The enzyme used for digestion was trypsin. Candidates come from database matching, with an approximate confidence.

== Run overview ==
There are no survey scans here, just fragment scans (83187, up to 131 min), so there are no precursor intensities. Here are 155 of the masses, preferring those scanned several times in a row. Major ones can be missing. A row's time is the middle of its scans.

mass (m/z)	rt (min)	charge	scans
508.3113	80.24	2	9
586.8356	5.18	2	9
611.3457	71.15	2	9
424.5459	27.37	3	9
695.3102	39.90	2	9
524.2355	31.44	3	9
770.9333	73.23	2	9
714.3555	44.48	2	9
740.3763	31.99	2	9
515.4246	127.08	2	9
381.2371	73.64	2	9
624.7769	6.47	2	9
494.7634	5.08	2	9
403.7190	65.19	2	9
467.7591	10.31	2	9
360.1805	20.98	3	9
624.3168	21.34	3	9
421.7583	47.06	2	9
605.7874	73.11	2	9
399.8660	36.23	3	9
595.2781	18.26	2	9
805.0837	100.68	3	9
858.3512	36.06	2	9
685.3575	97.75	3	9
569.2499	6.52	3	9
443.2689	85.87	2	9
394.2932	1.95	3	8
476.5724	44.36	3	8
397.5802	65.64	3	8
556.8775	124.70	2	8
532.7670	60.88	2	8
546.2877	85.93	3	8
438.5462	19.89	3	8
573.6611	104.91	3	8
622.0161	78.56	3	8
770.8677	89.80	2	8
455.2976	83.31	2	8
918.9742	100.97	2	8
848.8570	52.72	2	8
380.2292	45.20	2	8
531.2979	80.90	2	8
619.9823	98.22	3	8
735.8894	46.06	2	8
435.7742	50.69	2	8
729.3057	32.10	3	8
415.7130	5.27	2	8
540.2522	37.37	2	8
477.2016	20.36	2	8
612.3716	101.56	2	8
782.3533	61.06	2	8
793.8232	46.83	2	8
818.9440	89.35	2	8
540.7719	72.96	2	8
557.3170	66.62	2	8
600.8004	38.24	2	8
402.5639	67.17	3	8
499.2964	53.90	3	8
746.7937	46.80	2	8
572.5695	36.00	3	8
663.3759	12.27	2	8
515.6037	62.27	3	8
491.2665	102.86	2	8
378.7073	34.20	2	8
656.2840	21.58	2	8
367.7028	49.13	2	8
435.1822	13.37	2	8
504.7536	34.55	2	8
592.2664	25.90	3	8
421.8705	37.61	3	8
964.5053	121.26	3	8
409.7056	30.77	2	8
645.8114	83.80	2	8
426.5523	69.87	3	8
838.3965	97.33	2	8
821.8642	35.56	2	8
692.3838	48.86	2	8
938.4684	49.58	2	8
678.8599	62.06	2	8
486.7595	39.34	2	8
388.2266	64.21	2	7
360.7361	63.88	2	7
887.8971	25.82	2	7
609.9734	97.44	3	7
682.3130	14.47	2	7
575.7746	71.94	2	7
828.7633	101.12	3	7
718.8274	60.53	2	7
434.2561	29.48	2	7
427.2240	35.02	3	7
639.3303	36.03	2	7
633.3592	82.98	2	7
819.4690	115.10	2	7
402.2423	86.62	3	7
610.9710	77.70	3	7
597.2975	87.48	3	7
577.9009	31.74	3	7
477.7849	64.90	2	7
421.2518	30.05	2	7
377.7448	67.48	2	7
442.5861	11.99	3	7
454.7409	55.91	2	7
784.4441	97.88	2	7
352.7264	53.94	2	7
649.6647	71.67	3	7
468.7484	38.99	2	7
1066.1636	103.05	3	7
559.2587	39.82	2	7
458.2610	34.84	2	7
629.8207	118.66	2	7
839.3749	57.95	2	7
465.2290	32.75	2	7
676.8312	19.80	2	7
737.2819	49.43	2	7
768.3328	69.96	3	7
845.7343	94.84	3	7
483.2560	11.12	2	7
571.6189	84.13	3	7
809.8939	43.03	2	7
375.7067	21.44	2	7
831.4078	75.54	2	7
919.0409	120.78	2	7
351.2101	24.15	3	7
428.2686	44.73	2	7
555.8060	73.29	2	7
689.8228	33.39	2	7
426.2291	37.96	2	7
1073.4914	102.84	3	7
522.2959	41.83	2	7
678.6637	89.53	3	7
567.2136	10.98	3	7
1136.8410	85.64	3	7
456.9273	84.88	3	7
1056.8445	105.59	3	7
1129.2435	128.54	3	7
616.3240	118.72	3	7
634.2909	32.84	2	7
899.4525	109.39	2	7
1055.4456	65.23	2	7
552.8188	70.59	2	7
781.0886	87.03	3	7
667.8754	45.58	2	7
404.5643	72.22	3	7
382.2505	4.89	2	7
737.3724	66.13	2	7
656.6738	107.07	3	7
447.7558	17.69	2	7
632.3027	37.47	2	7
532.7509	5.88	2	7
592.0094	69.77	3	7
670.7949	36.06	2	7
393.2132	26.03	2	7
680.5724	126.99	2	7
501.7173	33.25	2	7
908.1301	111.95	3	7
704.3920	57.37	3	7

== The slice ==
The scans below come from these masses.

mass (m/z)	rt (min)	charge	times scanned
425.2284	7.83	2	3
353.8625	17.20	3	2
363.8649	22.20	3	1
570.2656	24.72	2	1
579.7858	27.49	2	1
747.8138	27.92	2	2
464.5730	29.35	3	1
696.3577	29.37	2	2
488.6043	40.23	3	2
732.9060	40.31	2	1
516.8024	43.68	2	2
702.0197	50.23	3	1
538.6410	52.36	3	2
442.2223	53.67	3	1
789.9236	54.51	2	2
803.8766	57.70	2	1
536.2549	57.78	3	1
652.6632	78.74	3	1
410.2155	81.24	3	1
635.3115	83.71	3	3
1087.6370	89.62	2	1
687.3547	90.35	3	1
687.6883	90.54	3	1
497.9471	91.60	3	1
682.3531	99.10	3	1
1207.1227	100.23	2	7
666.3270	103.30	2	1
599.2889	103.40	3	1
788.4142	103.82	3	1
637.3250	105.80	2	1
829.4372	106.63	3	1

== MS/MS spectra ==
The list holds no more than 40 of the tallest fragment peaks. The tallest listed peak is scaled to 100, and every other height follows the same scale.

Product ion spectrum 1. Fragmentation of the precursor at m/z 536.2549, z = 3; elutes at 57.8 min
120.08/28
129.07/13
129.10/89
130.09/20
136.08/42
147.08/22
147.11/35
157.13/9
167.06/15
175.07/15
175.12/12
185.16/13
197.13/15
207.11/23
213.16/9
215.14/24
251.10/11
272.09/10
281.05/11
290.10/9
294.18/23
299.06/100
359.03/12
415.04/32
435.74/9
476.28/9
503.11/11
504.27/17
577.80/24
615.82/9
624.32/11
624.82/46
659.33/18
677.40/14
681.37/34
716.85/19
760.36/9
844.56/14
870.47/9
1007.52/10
Likeliest peptide: SSDYFGNGRVTEFK [high]
Fragment matches:
m/z 120.08: immonium F
m/z 129.10: y(1)-H2O+
m/z 130.09: y(1)-NH3+
m/z 136.08: immonium Y
m/z 147.08: a(2)+
m/z 147.11: y(1)+
m/z 175.07: b(2)+
m/z 272.09: b(3)-H2O+
m/z 290.10: b(3)+
m/z 294.18: y(2)+
m/z 504.27: y(9)++
m/z 577.80: y(10)++
m/z 659.33: y(11)++
m/z 716.85: y(12)++
m/z 760.36: y(13)++
m/z 1007.52: y(9)+

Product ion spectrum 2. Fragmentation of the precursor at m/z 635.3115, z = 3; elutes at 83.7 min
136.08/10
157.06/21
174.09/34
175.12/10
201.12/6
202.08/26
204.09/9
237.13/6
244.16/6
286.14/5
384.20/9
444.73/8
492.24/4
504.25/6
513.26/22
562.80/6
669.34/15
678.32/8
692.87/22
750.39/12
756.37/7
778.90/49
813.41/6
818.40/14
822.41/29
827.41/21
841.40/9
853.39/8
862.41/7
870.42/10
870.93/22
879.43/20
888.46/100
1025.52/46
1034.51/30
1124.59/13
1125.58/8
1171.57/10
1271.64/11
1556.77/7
Likeliest peptide: STPASQVYSLNTDFAFR [low]
Fragment matches:
m/z 136.08: immonium Y
m/z 175.12: y(1)+
m/z 286.14: b(3)+
m/z 492.24: y(8)++
m/z 756.37: y(6)+
m/z 853.39: y(7)-NH3+
m/z 870.42: y(7)+
m/z 1034.51: b(10)+

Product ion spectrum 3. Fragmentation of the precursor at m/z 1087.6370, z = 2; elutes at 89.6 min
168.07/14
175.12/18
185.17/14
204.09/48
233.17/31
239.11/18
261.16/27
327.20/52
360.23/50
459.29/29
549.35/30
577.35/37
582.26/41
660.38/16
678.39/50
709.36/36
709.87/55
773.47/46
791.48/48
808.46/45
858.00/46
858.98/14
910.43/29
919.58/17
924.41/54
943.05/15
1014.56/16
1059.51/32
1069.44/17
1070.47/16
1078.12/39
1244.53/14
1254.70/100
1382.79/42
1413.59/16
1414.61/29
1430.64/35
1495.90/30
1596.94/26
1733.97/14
Likeliest peptide: VINIHTIKPLDEELVVAAAK as its M+1 isotope [high]
Fragment matches:
m/z 185.17: a(2)+
m/z 239.11: internal-HT
m/z 327.20: b(3)+
m/z 360.23: y(4)+
m/z 459.29: y(5)+
m/z 549.35: a(5)+
m/z 577.35: b(5)+
m/z 660.38: b(6)-H2O+
m/z 678.39: b(6)+
m/z 773.47: b(7)-H2O+
m/z 791.48: b(7)+
m/z 808.46: b(14)++
m/z 858.00: b(15)++
m/z 858.98: y(16)-NH3++
m/z 919.58: b(8)+
m/z 943.05: b(17)++
m/z 1078.12: precursor-H2O++
m/z 1254.70: y(12)+
m/z 1382.79: y(13)+
m/z 1596.94: y(15)+
m/z 1733.97: y(16)+

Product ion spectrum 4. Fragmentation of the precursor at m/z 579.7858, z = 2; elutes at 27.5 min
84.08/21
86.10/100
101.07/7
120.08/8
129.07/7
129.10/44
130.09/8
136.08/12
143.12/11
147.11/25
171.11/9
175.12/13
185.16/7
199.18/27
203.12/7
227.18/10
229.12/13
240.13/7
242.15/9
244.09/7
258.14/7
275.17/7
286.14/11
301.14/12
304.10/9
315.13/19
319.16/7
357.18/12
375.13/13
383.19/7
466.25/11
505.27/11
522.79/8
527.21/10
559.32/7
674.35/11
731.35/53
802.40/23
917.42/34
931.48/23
Likeliest peptide: AGIDAPETEQK [high]
Fragment matches:
m/z 84.08: immonium K-NH3
m/z 86.10: immonium L/I
m/z 101.07: a(2)+
m/z 129.07: b(2)+
m/z 129.10: y(1)-H2O+
m/z 130.09: y(1)-NH3+
m/z 143.12: internal-GI-CO
m/z 147.11: y(1)+
m/z 171.11: internal-GI
m/z 229.12: internal-ID
m/z 242.15: b(3)+
m/z 258.14: y(2)-NH3+
m/z 275.17: y(2)+
m/z 286.14: internal-GID
m/z 357.18: b(4)+
m/z 731.35: y(6)+
m/z 917.42: y(8)+

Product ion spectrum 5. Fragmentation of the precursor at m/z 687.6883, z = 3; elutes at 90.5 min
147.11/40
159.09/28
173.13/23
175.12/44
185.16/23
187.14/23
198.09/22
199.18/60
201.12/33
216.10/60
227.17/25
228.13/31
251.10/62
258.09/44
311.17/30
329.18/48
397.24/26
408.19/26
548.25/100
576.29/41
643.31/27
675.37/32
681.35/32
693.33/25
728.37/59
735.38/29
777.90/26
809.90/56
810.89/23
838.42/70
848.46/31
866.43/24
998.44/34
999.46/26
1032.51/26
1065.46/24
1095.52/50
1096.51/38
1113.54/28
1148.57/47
Likeliest peptide: QSLIYGIGDQHLDIVM[Oxidation]NK as its M+1 isotope [high]
Fragment matches:
m/z 147.11: y(1)+
m/z 198.09: b(2)-H2O+
m/z 216.10: b(2)+
m/z 228.13: internal-GIG
m/z 311.17: b(3)-H2O+
m/z 329.18: b(3)+
m/z 408.19: y(3)+
m/z 643.31: y(11)++
m/z 681.35: precursor-H2O+++
m/z 728.37: y(13)++
m/z 735.38: y(6)+
m/z 777.90: y(14)-CH4SO++
m/z 809.90: y(14)++
m/z 848.46: y(7)+
m/z 866.43: y(15)++

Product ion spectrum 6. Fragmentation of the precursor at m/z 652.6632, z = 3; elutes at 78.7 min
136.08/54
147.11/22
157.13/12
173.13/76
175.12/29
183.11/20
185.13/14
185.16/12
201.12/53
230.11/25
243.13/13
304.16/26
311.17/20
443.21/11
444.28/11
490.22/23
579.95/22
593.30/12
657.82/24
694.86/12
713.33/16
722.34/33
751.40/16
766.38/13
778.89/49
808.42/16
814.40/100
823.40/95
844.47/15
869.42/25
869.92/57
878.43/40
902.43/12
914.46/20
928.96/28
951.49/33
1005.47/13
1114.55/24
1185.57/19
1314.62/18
Likeliest peptide: VTQALEEAYKGLYGEER [high]
Fragment matches:
m/z 136.08: immonium Y
m/z 157.13: internal-AL-CO
m/z 173.13: a(2)+
m/z 175.12: y(1)+
m/z 183.11: b(2)-H2O+
m/z 185.13: internal-AL
m/z 201.12: b(2)+
m/z 230.11: internal-TQ
m/z 243.13: internal-LE
m/z 304.16: y(2)+
m/z 311.17: b(3)-H2O+
m/z 443.21: internal-ALEE
m/z 490.22: y(4)+
m/z 593.30: y(10)++
m/z 657.82: y(11)++
m/z 713.33: y(12)-H2O++
m/z 722.34: y(12)++
m/z 766.38: y(6)+
m/z 778.89: y(13)++
m/z 814.40: y(14)++
m/z 823.40: y(7)+
m/z 869.42: y(15)-H2O++
m/z 869.92: y(15)-NH3++
m/z 878.43: y(15)++
m/z 928.96: y(16)++
m/z 951.49: y(8)+
m/z 1114.55: y(9)+
m/z 1185.57: y(10)+
m/z 1314.62: y(11)+

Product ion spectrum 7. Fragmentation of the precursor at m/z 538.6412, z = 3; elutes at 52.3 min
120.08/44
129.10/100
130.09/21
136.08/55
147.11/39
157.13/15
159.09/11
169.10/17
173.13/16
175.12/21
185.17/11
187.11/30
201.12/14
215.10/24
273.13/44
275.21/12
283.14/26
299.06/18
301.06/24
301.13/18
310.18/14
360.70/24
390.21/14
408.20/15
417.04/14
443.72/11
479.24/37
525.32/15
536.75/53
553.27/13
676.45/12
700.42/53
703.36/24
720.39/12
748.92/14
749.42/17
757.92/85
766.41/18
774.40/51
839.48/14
Likeliest peptide: VDGQEELKLVEVKK [fairly high]
Fragment matches:
m/z 129.10: y(1)-H2O+
m/z 130.09: y(1)-NH3+
m/z 147.11: y(1)+
m/z 187.11: a(2)+
m/z 215.10: b(2)+
m/z 275.21: y(2)+
m/z 700.42: y(12)++
m/z 748.92: y(13)-H2O++
m/z 749.42: y(13)-NH3++
m/z 757.92: y(13)++

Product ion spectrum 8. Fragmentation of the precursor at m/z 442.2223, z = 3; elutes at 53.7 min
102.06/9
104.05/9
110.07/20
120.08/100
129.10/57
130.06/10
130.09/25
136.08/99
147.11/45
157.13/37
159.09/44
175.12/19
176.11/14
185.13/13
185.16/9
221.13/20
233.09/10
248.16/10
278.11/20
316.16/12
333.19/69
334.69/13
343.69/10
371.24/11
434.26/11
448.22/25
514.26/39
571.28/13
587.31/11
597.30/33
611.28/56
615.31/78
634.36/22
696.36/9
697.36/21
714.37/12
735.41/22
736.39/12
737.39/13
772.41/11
Likeliest peptide: LREDTVYDWK [high]
Fragment matches:
m/z 102.06: immonium E
m/z 129.10: y(1)-H2O+
m/z 130.09: y(1)-NH3+
m/z 136.08: immonium Y
m/z 147.11: y(1)+
m/z 159.09: immonium W
m/z 316.16: y(2)-NH3+
m/z 333.19: y(2)+
m/z 371.24: a(3)+
m/z 448.22: y(3)+
m/z 514.26: b(4)+
m/z 587.31: a(5)+
m/z 597.30: b(5)-H2O+
m/z 611.28: y(4)+
m/z 615.31: b(5)+
m/z 696.36: b(6)-H2O+
m/z 714.37: b(6)+

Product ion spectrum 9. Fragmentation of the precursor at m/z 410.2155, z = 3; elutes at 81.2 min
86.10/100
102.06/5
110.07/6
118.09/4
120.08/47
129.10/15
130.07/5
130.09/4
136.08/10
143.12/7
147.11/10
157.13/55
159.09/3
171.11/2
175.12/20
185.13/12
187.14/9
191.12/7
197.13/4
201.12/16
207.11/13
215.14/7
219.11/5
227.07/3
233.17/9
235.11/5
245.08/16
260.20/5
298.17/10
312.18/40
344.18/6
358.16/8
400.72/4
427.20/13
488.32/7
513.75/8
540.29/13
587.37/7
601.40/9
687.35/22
Likeliest peptide: ALEDIFIDHR [high]
Fragment matches:
m/z 86.10: immonium L/I
m/z 102.06: immonium E
m/z 110.07: immonium H
m/z 120.08: immonium F
m/z 157.13: a(2)+
m/z 175.12: y(1)+
m/z 185.13: b(2)+
m/z 227.07: internal-ED-H2O
m/z 245.08: internal-ED
m/z 312.18: y(2)+
m/z 344.18: y(5)++
m/z 358.16: internal-LED
m/z 400.72: y(6)++
m/z 427.20: y(3)+
m/z 513.75: y(8)-H2O++
m/z 540.29: y(4)+
m/z 687.35: y(5)+

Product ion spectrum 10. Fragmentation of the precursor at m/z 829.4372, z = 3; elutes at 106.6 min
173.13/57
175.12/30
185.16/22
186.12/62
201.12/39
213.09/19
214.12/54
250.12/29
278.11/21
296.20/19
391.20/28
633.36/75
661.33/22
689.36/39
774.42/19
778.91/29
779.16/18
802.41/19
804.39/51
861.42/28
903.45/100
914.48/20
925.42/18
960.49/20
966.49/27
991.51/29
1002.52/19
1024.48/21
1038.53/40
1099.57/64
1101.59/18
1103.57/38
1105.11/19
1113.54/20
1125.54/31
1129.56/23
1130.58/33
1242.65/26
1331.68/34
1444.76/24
Likeliest peptide: no confident match

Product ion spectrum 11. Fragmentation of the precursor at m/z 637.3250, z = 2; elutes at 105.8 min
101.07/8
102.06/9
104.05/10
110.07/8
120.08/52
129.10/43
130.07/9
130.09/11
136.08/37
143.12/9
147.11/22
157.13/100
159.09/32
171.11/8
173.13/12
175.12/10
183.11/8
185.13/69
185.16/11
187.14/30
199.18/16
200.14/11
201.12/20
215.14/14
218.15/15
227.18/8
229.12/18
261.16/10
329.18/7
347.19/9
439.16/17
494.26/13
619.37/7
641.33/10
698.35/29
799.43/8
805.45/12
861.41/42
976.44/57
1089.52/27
Likeliest peptide: ALIDYGFFEAK [high]
Fragment matches:
m/z 102.06: immonium E
m/z 120.08: immonium F
m/z 129.10: y(1)-H2O+
m/z 130.09: y(1)-NH3+
m/z 136.08: immonium Y
m/z 147.11: y(1)+
m/z 157.13: a(2)+
m/z 185.13: b(2)+
m/z 199.18: internal-LI-CO
m/z 200.14: y(2)-H2O+
m/z 201.12: y(2)-NH3+
m/z 218.15: y(2)+
m/z 227.18: internal-LI
m/z 229.12: internal-ID
m/z 329.18: y(3)-H2O+
m/z 347.19: y(3)+
m/z 494.26: y(4)+
m/z 641.33: y(5)+
m/z 698.35: y(6)+
m/z 861.41: y(7)+
m/z 976.44: y(8)+
m/z 1089.52: y(9)+

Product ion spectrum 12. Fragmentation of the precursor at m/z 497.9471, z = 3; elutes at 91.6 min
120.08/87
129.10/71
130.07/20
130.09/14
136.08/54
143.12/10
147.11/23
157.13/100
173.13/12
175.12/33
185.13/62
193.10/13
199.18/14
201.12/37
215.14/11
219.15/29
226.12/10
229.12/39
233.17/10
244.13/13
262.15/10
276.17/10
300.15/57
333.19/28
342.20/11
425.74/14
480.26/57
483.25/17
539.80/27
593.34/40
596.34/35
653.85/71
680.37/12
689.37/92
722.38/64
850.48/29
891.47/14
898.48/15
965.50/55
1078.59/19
Likeliest peptide: IADLLDKEIFASR as its M+1 isotope [high]
Fragment matches:
m/z 120.08: immonium F
m/z 157.13: a(2)+
m/z 175.12: y(1)+
m/z 185.13: b(2)+
m/z 201.12: internal-DL-CO
m/z 229.12: internal-DL
m/z 244.13: internal-DK
m/z 262.15: y(2)+
m/z 300.15: b(3)+
m/z 333.19: y(3)+
m/z 342.20: internal-DLL
m/z 425.74: y(7)++
m/z 480.26: y(4)+
m/z 483.25: y(8)++
m/z 539.80: y(9)++
m/z 593.34: y(5)+
m/z 596.34: y(10)++
m/z 653.85: y(11)++
m/z 680.37: y(12)-H2O++
m/z 689.37: y(12)++
m/z 722.38: y(6)+
m/z 850.48: y(7)+
m/z 898.48: b(8)+
m/z 965.50: y(8)+
m/z 1078.59: y(9)+

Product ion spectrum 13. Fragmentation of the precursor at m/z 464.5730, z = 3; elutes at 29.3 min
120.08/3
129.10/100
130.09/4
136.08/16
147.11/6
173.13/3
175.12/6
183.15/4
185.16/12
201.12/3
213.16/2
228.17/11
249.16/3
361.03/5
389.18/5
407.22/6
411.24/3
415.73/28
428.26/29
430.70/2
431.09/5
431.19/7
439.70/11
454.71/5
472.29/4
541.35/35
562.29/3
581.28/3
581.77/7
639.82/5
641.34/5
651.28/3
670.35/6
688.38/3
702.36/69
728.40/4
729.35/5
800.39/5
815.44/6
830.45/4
Likeliest peptide: LVQNHAGGTFGYK [low]; or IVQNHAGGTFGYK [low]
Fragment matches, assuming the first:
m/z 120.08: immonium F
m/z 129.10: y(1)-H2O+
m/z 130.09: y(1)-NH3+
m/z 136.08: immonium Y
m/z 147.11: y(1)+
m/z 185.16: a(2)+
m/z 213.16: b(2)+
m/z 581.28: y(11)-H2O++
m/z 581.77: y(11)-NH3++
m/z 639.82: y(12)++
m/z 702.36: b(7)-H2O+
m/z 729.35: y(7)+
m/z 800.39: y(8)+

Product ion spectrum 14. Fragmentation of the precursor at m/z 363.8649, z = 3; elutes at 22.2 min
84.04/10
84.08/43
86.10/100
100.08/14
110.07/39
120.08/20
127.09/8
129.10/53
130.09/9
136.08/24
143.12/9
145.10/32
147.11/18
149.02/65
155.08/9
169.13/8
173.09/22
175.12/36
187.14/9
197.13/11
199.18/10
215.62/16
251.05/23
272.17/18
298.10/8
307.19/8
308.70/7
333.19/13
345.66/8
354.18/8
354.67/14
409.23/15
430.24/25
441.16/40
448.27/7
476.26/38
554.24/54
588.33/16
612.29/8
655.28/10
Likeliest peptide: TRFAPSPTGR [fairly high]
Fragment matches:
m/z 120.08: immonium F
m/z 175.12: y(1)+
m/z 215.62: y(4)++
m/z 333.19: y(3)+
m/z 430.24: y(4)+
m/z 448.27: a(4)+
m/z 476.26: b(4)+

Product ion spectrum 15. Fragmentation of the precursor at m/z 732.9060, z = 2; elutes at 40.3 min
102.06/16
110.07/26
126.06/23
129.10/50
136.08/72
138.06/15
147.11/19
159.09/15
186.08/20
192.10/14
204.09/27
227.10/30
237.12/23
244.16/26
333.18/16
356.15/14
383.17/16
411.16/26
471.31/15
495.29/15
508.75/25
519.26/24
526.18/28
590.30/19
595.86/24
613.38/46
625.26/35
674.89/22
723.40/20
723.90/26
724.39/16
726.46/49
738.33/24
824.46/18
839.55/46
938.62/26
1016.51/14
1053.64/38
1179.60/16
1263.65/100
Likeliest peptide: DTGHDVIIGVRPGK as its M+1 isotope [high]
Fragment matches:
m/z 110.07: immonium H
m/z 129.10: y(1)-H2O+
m/z 147.11: y(1)+
m/z 383.17: a(4)+
m/z 411.16: b(4)+
m/z 526.18: b(5)+
m/z 595.86: y(11)++
m/z 613.38: y(6)+
m/z 625.26: b(6)+
m/z 674.89: y(13)++
m/z 723.40: precursor-H2O++
m/z 723.90: precursor-NH3++
m/z 726.46: y(7)+
m/z 738.33: b(7)+
m/z 839.55: y(8)+
m/z 938.62: y(9)+
m/z 1053.64: y(10)+

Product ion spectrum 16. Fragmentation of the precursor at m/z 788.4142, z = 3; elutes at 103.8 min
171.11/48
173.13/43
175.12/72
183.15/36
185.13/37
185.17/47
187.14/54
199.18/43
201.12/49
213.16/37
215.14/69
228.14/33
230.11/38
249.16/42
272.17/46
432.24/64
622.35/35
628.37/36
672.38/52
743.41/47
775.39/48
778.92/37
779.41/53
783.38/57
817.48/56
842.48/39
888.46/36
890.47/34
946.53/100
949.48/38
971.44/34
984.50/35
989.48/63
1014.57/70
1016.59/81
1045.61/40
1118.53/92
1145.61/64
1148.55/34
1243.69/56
Likeliest peptide: RFQPVM[Oxidation]VDEPTVEDTISILR as its M+2 isotope [fairly high]
Fragment matches:
m/z 175.12: y(1)+
m/z 432.24: b(3)+
m/z 622.35: y(11)++
m/z 775.39: b(6)+
m/z 817.48: y(7)+
m/z 946.53: y(8)+
m/z 989.48: b(8)+
m/z 1045.61: y(9)+
m/z 1118.53: b(9)+
m/z 1243.69: y(11)+

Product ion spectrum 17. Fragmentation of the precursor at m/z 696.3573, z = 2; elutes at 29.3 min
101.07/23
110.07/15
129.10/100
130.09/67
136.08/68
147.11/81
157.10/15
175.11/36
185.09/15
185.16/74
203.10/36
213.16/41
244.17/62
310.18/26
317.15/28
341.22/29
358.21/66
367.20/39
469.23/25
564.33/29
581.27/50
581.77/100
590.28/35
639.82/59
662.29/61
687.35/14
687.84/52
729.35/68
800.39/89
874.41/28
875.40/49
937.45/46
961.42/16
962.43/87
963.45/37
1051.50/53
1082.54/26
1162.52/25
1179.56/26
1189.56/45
Likeliest peptide: LVQNHAGGTFGYK [low]; or IVQNHAGGTFGYK [low]
Fragment matches, assuming the first:
m/z 101.07: immonium Q
m/z 110.07: immonium H
m/z 129.10: y(1)-H2O+
m/z 130.09: y(1)-NH3+
m/z 136.08: immonium Y
m/z 147.11: y(1)+
m/z 185.16: a(2)+
m/z 213.16: b(2)+
m/z 310.18: y(2)+
m/z 341.22: b(3)+
m/z 367.20: y(3)+
m/z 469.23: y(9)++
m/z 581.27: y(11)-H2O++
m/z 581.77: y(11)-NH3++
m/z 590.28: y(11)++
m/z 639.82: y(12)++
m/z 687.35: precursor-H2O++
m/z 687.84: precursor-NH3++
m/z 729.35: y(7)+
m/z 800.39: y(8)+
m/z 937.45: y(9)+
m/z 1051.50: y(10)+
m/z 1082.54: b(11)+
m/z 1179.56: y(11)+

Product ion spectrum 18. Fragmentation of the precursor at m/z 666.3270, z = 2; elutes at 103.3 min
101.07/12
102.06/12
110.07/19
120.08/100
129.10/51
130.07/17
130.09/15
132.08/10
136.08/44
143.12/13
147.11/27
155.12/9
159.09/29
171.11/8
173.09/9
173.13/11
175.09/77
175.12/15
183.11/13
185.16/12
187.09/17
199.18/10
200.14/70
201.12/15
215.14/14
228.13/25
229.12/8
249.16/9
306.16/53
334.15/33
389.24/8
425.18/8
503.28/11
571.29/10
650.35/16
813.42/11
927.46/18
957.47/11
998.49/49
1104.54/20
Likeliest peptide: FWANYFNIEK [high]
Fragment matches:
m/z 102.06: immonium E
m/z 120.08: immonium F
m/z 129.10: y(1)-H2O+
m/z 130.09: y(1)-NH3+
m/z 136.08: immonium Y
m/z 147.11: y(1)+
m/z 159.09: immonium W
m/z 200.14: internal-NI-CO
m/z 228.13: internal-NI
m/z 306.16: a(2)+
m/z 334.15: b(2)+
m/z 389.24: y(3)+
m/z 425.18: internal-NYF
m/z 503.28: y(4)+
m/z 650.35: y(5)+
m/z 813.42: y(6)+
m/z 927.46: y(7)+
m/z 998.49: y(8)+

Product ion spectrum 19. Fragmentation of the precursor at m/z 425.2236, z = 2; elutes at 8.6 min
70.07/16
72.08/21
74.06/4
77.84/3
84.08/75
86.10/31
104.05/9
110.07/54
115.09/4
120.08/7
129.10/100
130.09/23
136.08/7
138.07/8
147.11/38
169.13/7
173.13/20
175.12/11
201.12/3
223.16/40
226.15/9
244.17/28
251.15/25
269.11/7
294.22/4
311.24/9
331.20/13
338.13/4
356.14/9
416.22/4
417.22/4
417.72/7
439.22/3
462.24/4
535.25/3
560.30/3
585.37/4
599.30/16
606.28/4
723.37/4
Likeliest peptide: HIHMSPK [low]; or HIHM[Oxidation]APK [low]
Fragment matches, assuming the first:
m/z 70.07: immonium P
m/z 84.08: immonium K-NH3
m/z 86.10: immonium L/I
m/z 104.05: immonium M
m/z 110.07: immonium H
m/z 129.10: y(1)-H2O+
m/z 130.09: y(1)-NH3+
m/z 147.11: y(1)+
m/z 223.16: a(2)+
m/z 226.15: y(2)-H2O+
m/z 244.17: y(2)+
m/z 251.15: b(2)+
m/z 269.11: internal-HM
m/z 331.20: y(3)+
m/z 338.13: internal-HMS-H2O
m/z 356.14: internal-HMS
m/z 416.22: precursor-H2O++
m/z 462.24: y(4)+
m/z 599.30: y(5)+
m/z 606.28: b(5)+

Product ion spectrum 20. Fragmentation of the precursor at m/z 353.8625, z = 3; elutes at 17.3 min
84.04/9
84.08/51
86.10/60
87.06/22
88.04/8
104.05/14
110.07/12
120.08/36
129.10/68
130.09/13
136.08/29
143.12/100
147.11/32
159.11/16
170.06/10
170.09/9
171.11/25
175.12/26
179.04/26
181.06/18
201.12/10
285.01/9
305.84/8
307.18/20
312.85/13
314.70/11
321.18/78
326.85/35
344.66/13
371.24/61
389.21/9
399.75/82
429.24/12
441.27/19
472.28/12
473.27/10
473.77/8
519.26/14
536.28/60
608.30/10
Likeliest peptide: NM[Oxidation]GIRPTVR [fairly high]
Fragment matches:
m/z 86.10: immonium L/I
m/z 87.06: a(1)+
m/z 104.05: immonium M
m/z 175.12: y(1)+
m/z 314.70: y(5)++
m/z 371.24: y(6)++
m/z 399.75: y(7)++
m/z 441.27: y(8)-CH4SO++
m/z 472.28: y(4)+
m/z 473.27: y(8)++

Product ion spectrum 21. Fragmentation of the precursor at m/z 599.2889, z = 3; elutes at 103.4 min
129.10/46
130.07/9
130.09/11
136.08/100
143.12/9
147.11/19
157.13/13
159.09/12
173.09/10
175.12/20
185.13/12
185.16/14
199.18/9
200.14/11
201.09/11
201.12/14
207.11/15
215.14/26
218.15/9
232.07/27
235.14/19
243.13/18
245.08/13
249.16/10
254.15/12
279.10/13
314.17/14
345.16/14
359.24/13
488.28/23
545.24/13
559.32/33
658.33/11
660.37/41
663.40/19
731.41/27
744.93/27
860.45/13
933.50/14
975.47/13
Likeliest peptide: AC[Carbamidomethyl]IAEIYDEATAEAIR [high]
Fragment matches:
m/z 136.08: immonium Y
m/z 157.13: internal-IA-CO
m/z 173.09: internal-AT
m/z 175.12: y(1)+
m/z 185.13: internal-IA
m/z 201.09: internal-AE
m/z 215.14: internal-EI-CO
m/z 232.07: b(2)+
m/z 243.13: internal-EI
m/z 245.08: internal-DE
m/z 279.10: internal-YD
m/z 314.17: internal-IAE
m/z 345.16: b(3)+
m/z 359.24: y(3)+
m/z 488.28: y(4)+
m/z 545.24: b(5)+
m/z 559.32: y(5)+
m/z 658.33: b(6)+
m/z 660.37: y(6)+
m/z 731.41: y(7)+
m/z 860.45: y(8)+
m/z 975.47: y(9)+

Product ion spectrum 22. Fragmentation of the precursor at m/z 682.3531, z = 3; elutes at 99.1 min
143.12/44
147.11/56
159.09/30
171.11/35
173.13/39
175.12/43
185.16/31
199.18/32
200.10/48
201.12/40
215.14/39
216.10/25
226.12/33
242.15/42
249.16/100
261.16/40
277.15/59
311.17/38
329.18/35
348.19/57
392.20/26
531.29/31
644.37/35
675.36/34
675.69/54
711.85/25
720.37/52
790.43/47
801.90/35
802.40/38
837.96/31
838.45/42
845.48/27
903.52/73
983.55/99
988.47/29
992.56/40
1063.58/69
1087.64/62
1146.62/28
Likeliest peptide: QSLIYGIGDQHLDIVMNK as its M+1 isotope [fairly high]
Fragment matches:
m/z 147.11: y(1)+
m/z 216.10: b(2)+
m/z 261.16: y(2)+
m/z 311.17: b(3)-H2O+
m/z 329.18: b(3)+
m/z 392.20: y(3)+
m/z 711.85: b(13)-H2O++
m/z 720.37: y(13)++
m/z 801.90: y(14)++
m/z 802.40: y(14)++ isotope

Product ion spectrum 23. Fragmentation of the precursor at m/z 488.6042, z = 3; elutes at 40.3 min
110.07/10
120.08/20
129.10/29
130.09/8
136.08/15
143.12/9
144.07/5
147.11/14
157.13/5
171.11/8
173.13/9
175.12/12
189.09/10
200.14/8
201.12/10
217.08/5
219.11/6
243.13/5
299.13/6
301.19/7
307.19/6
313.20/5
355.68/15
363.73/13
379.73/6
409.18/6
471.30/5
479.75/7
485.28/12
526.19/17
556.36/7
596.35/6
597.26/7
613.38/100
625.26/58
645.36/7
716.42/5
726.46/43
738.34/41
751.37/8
Likeliest peptide: DTGHDVIIGVRPGK [high]
Fragment matches:
m/z 110.07: immonium H
m/z 129.10: y(1)-H2O+
m/z 130.09: y(1)-NH3+
m/z 143.12: internal-IG-CO
m/z 147.11: y(1)+
m/z 171.11: internal-IG
m/z 189.09: a(2)+
m/z 217.08: b(2)+
m/z 301.19: y(3)+
m/z 307.19: y(6)++
m/z 313.20: internal-GVR
m/z 363.73: y(7)++
m/z 409.18: internal-GHDV
m/z 526.19: b(5)+
m/z 556.36: y(5)+
m/z 596.35: y(6)-NH3+
m/z 597.26: a(6)+
m/z 613.38: y(6)+
m/z 625.26: b(6)+
m/z 726.46: y(7)+
m/z 738.34: b(7)+

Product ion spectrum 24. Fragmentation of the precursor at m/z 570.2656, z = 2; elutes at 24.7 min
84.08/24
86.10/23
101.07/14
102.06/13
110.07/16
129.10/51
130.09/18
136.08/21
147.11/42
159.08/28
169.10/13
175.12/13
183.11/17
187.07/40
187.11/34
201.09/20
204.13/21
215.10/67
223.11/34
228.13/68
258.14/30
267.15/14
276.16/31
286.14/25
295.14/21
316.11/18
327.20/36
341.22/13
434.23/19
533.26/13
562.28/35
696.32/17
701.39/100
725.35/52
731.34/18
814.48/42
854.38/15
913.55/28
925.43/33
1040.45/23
Likeliest peptide: none found

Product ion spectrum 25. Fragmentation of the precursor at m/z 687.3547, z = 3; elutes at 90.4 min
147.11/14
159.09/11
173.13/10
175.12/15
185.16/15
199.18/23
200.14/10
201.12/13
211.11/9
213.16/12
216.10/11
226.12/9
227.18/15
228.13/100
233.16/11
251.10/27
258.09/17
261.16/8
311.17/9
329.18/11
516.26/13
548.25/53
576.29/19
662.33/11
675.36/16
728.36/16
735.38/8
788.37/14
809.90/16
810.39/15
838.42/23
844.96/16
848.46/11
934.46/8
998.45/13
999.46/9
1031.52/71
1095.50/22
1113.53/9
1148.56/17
Likeliest peptide: QSLIYGIGDQHLDIVM[Oxidation]NK [fairly high]
Fragment matches:
m/z 147.11: y(1)+
m/z 216.10: b(2)+
m/z 261.16: y(2)+
m/z 311.17: b(3)-H2O+
m/z 329.18: b(3)+
m/z 728.36: y(13)++
m/z 735.38: y(6)+
m/z 809.90: y(14)++
m/z 848.46: y(7)+

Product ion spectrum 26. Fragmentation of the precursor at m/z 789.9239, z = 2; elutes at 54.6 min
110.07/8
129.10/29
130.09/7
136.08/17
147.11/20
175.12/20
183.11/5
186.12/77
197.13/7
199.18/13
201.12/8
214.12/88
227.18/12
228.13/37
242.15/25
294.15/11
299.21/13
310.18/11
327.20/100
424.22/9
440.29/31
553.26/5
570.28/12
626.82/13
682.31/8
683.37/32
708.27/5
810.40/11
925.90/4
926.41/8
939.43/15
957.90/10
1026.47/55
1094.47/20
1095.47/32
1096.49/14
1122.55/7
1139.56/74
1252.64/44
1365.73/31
Likeliest peptide: NVLILSEKEENYK [high]
Fragment matches:
m/z 129.10: y(1)-H2O+
m/z 130.09: y(1)-NH3+
m/z 136.08: immonium Y
m/z 147.11: y(1)+
m/z 183.11: internal-LS-H2O
m/z 186.12: a(2)+
m/z 199.18: internal-LI-CO
m/z 201.12: internal-LS
m/z 214.12: b(2)+
m/z 227.18: internal-LI
m/z 299.21: a(3)+
m/z 310.18: y(2)+
m/z 327.20: b(3)+
m/z 424.22: y(3)+
m/z 440.29: b(4)+
m/z 553.26: y(4)+
m/z 570.28: y(9)++
m/z 626.82: y(10)++
m/z 682.31: y(5)+
m/z 683.37: y(11)++
m/z 810.40: y(6)+
m/z 939.43: y(7)+
m/z 1026.47: y(8)+
m/z 1139.56: y(9)+
m/z 1252.64: y(10)+
m/z 1365.73: y(11)+

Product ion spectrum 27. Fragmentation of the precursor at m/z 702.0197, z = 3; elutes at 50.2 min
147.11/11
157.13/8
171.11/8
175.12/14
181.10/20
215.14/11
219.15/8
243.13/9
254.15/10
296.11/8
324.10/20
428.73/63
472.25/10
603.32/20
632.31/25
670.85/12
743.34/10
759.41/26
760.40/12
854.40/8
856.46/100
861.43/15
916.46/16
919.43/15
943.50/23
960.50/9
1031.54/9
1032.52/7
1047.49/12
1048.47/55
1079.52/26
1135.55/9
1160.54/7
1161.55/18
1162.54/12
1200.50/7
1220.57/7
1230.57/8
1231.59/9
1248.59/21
Likeliest peptide: VFTRENGDELSPGVNQSVR [fairly high]
Fragment matches:
m/z 175.12: y(1)+
m/z 215.14: internal-EL-CO
m/z 219.15: a(2)+
m/z 243.13: internal-EL
m/z 254.15: internal-PGV
m/z 428.73: y(8)++
m/z 472.25: y(9)++
m/z 603.32: y(5)+
m/z 759.41: y(7)+
m/z 856.46: y(8)+
m/z 919.43: b(8)+
m/z 943.50: y(9)+
m/z 1048.47: b(9)+
m/z 1161.55: b(10)+
m/z 1230.57: b(11)-H2O+
m/z 1248.59: b(11)+

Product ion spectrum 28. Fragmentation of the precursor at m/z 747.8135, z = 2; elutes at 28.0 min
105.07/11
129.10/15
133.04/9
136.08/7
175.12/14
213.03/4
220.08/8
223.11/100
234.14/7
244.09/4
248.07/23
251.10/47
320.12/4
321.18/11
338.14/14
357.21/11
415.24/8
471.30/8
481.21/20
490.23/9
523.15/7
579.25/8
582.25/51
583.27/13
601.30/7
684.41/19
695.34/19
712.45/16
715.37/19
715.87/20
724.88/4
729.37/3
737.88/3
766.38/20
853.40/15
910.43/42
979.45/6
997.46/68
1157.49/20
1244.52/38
Likeliest peptide: SYSC[Carbamidomethyl]SGSAITC[Carbamidomethyl]SSK [high]
Fragment matches:
m/z 129.10: y(1)-H2O+
m/z 133.04: immonium C(cam)
m/z 136.08: immonium Y
m/z 220.08: internal-SC[Carbamidomethyl]-CO
m/z 223.11: a(2)+
m/z 234.14: y(2)+
m/z 248.07: internal-SC[Carbamidomethyl]
m/z 251.10: b(2)+
m/z 320.12: b(3)-H2O+
m/z 321.18: y(3)+
m/z 338.14: b(3)+
m/z 481.21: y(4)+
m/z 490.23: y(10)-H2O++
m/z 579.25: y(11)++
m/z 582.25: y(5)+
m/z 695.34: y(6)+
m/z 766.38: y(7)+
m/z 853.40: y(8)+
m/z 910.43: y(9)+
m/z 979.45: y(10)-H2O+
m/z 997.46: y(10)+
m/z 1157.49: y(11)+
m/z 1244.52: y(12)+

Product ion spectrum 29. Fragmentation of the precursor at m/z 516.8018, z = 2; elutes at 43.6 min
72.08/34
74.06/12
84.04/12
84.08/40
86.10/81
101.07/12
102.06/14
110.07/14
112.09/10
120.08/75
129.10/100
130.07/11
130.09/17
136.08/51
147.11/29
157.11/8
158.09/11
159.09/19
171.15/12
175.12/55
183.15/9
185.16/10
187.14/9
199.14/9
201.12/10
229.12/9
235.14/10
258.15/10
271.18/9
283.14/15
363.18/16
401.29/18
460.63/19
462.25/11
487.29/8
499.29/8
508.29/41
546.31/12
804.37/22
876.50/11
Likeliest peptide: RIFELQAR [fairly high]
Fragment matches:
m/z 84.04: immonium E-H2O
m/z 86.10: immonium L/I
m/z 101.07: immonium Q
m/z 102.06: immonium E
m/z 112.09: immonium R-NH3
m/z 120.08: immonium F
m/z 157.11: y(1)-H2O+
m/z 158.09: y(1)-NH3+
m/z 175.12: y(1)+
m/z 508.29: precursor-NH3++
m/z 546.31: b(4)+
m/z 876.50: y(7)+

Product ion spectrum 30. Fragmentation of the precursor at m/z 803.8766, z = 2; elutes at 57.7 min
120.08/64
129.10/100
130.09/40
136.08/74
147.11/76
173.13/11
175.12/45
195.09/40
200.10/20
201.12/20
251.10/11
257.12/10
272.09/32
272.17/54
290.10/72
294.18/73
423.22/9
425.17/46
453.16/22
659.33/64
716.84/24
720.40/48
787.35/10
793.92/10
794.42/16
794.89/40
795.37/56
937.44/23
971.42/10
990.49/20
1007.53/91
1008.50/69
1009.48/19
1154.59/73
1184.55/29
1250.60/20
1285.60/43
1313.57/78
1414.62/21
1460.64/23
Same neutral mass as scan 1, at another charge and at about the same time. Recurring here: that scan's b(3)+, y(1)+, y(2)+, y(9)+, y(11)++ and y(12)++.
Likeliest peptide: SSDYFGNGRVTEFK [high]
Fragment matches:
m/z 120.08: immonium F
m/z 129.10: y(1)-H2O+
m/z 130.09: y(1)-NH3+
m/z 136.08: immonium Y
m/z 147.11: y(1)+
m/z 173.13: internal-VT-CO
m/z 201.12: internal-VT
m/z 272.09: b(3)-H2O+
m/z 290.10: b(3)+
m/z 294.18: y(2)+
m/z 423.22: y(3)+
m/z 425.17: a(4)+
m/z 453.16: b(4)+
m/z 659.33: y(11)++
m/z 716.84: y(12)++
m/z 795.37: precursor-NH3++
m/z 990.49: y(9)-NH3+
m/z 1007.53: y(9)+
m/z 1154.59: y(10)+
m/z 1313.57: b(12)+
m/z 1460.64: b(13)+

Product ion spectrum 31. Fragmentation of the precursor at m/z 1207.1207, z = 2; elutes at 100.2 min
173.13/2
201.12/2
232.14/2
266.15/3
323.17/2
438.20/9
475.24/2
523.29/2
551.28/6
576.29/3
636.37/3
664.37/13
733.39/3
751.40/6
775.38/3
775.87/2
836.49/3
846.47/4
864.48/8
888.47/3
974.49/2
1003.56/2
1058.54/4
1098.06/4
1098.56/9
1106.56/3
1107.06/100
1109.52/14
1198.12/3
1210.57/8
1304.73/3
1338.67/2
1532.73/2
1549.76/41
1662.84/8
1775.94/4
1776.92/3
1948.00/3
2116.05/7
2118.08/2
Likeliest peptide: SLPPAGDILPNKTPC[Carbamidomethyl]YITGWGR [high]
Fragment matches:
m/z 173.13: a(2)+
m/z 201.12: b(2)+
m/z 232.14: y(2)+
m/z 266.15: internal-PPA
m/z 323.17: internal-PPAG
m/z 438.20: internal-PPAGD
m/z 475.24: y(4)+
m/z 523.29: b(6)+
m/z 551.28: internal-PPAGDI
m/z 576.29: y(5)+
m/z 733.39: b(8)-H2O+
m/z 751.40: b(8)+
m/z 775.38: y(13)++
m/z 836.49: a(9)+
m/z 846.47: b(9)-H2O+
m/z 864.48: b(9)+
m/z 888.47: y(15)++
m/z 974.49: y(17)++
m/z 1058.54: y(19)++
m/z 1098.06: y(20)-H2O++
m/z 1098.56: y(20)-NH3++
m/z 1107.06: y(20)++
m/z 1109.52: y(9)+
m/z 1198.12: precursor-H2O++
m/z 1210.57: y(10)+
m/z 1304.73: b(13)+
m/z 1338.67: y(11)+
m/z 1532.73: y(13)-NH3+
m/z 1549.76: y(13)+
m/z 1662.84: y(14)+
m/z 1775.94: y(15)+

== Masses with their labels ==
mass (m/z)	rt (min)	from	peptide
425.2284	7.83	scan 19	HIHMSPK (only a guess)
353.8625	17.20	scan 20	NM[Oxidation]GIRPTVR
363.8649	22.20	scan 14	TRFAPSPTGR
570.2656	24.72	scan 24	unknown
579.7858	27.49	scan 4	AGIDAPETEQK
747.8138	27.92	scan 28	SYSC[Carbamidomethyl]SGSAITC[Carbamidomethyl]SSK
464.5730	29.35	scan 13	LVQNHAGGTFGYK (I or L uncertain)
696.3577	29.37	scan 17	LVQNHAGGTFGYK (I or L uncertain)
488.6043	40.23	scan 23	DTGHDVIIGVRPGK
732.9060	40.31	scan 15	DTGHDVIIGVRPGK as its M+1 isotope
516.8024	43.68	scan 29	RIFELQAR
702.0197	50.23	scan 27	VFTRENGDELSPGVNQSVR
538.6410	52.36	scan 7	VDGQEELKLVEVKK
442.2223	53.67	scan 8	LREDTVYDWK
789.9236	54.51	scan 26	NVLILSEKEENYK
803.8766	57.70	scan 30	SSDYFGNGRVTEFK
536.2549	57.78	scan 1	SSDYFGNGRVTEFK
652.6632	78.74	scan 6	VTQALEEAYKGLYGEER
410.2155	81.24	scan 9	ALEDIFIDHR
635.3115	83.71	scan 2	STPASQVYSLNTDFAFR (uncertain)
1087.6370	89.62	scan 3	VINIHTIKPLDEELVVAAAK as its M+1 isotope
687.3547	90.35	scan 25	QSLIYGIGDQHLDIVM[Oxidation]NK
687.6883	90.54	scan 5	QSLIYGIGDQHLDIVM[Oxidation]NK as its M+1 isotope
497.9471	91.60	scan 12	IADLLDKEIFASR as its M+1 isotope
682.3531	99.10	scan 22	QSLIYGIGDQHLDIVMNK as its M+1 isotope
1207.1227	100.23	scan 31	SLPPAGDILPNKTPC[Carbamidomethyl]YITGWGR
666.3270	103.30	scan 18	FWANYFNIEK
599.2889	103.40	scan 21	AC[Carbamidomethyl]IAEIYDEATAEAIR
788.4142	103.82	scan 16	RFQPVM[Oxidation]VDEPTVEDTISILR as its M+2 isotope
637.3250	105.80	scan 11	ALIDYGFFEAK
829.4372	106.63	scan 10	unknown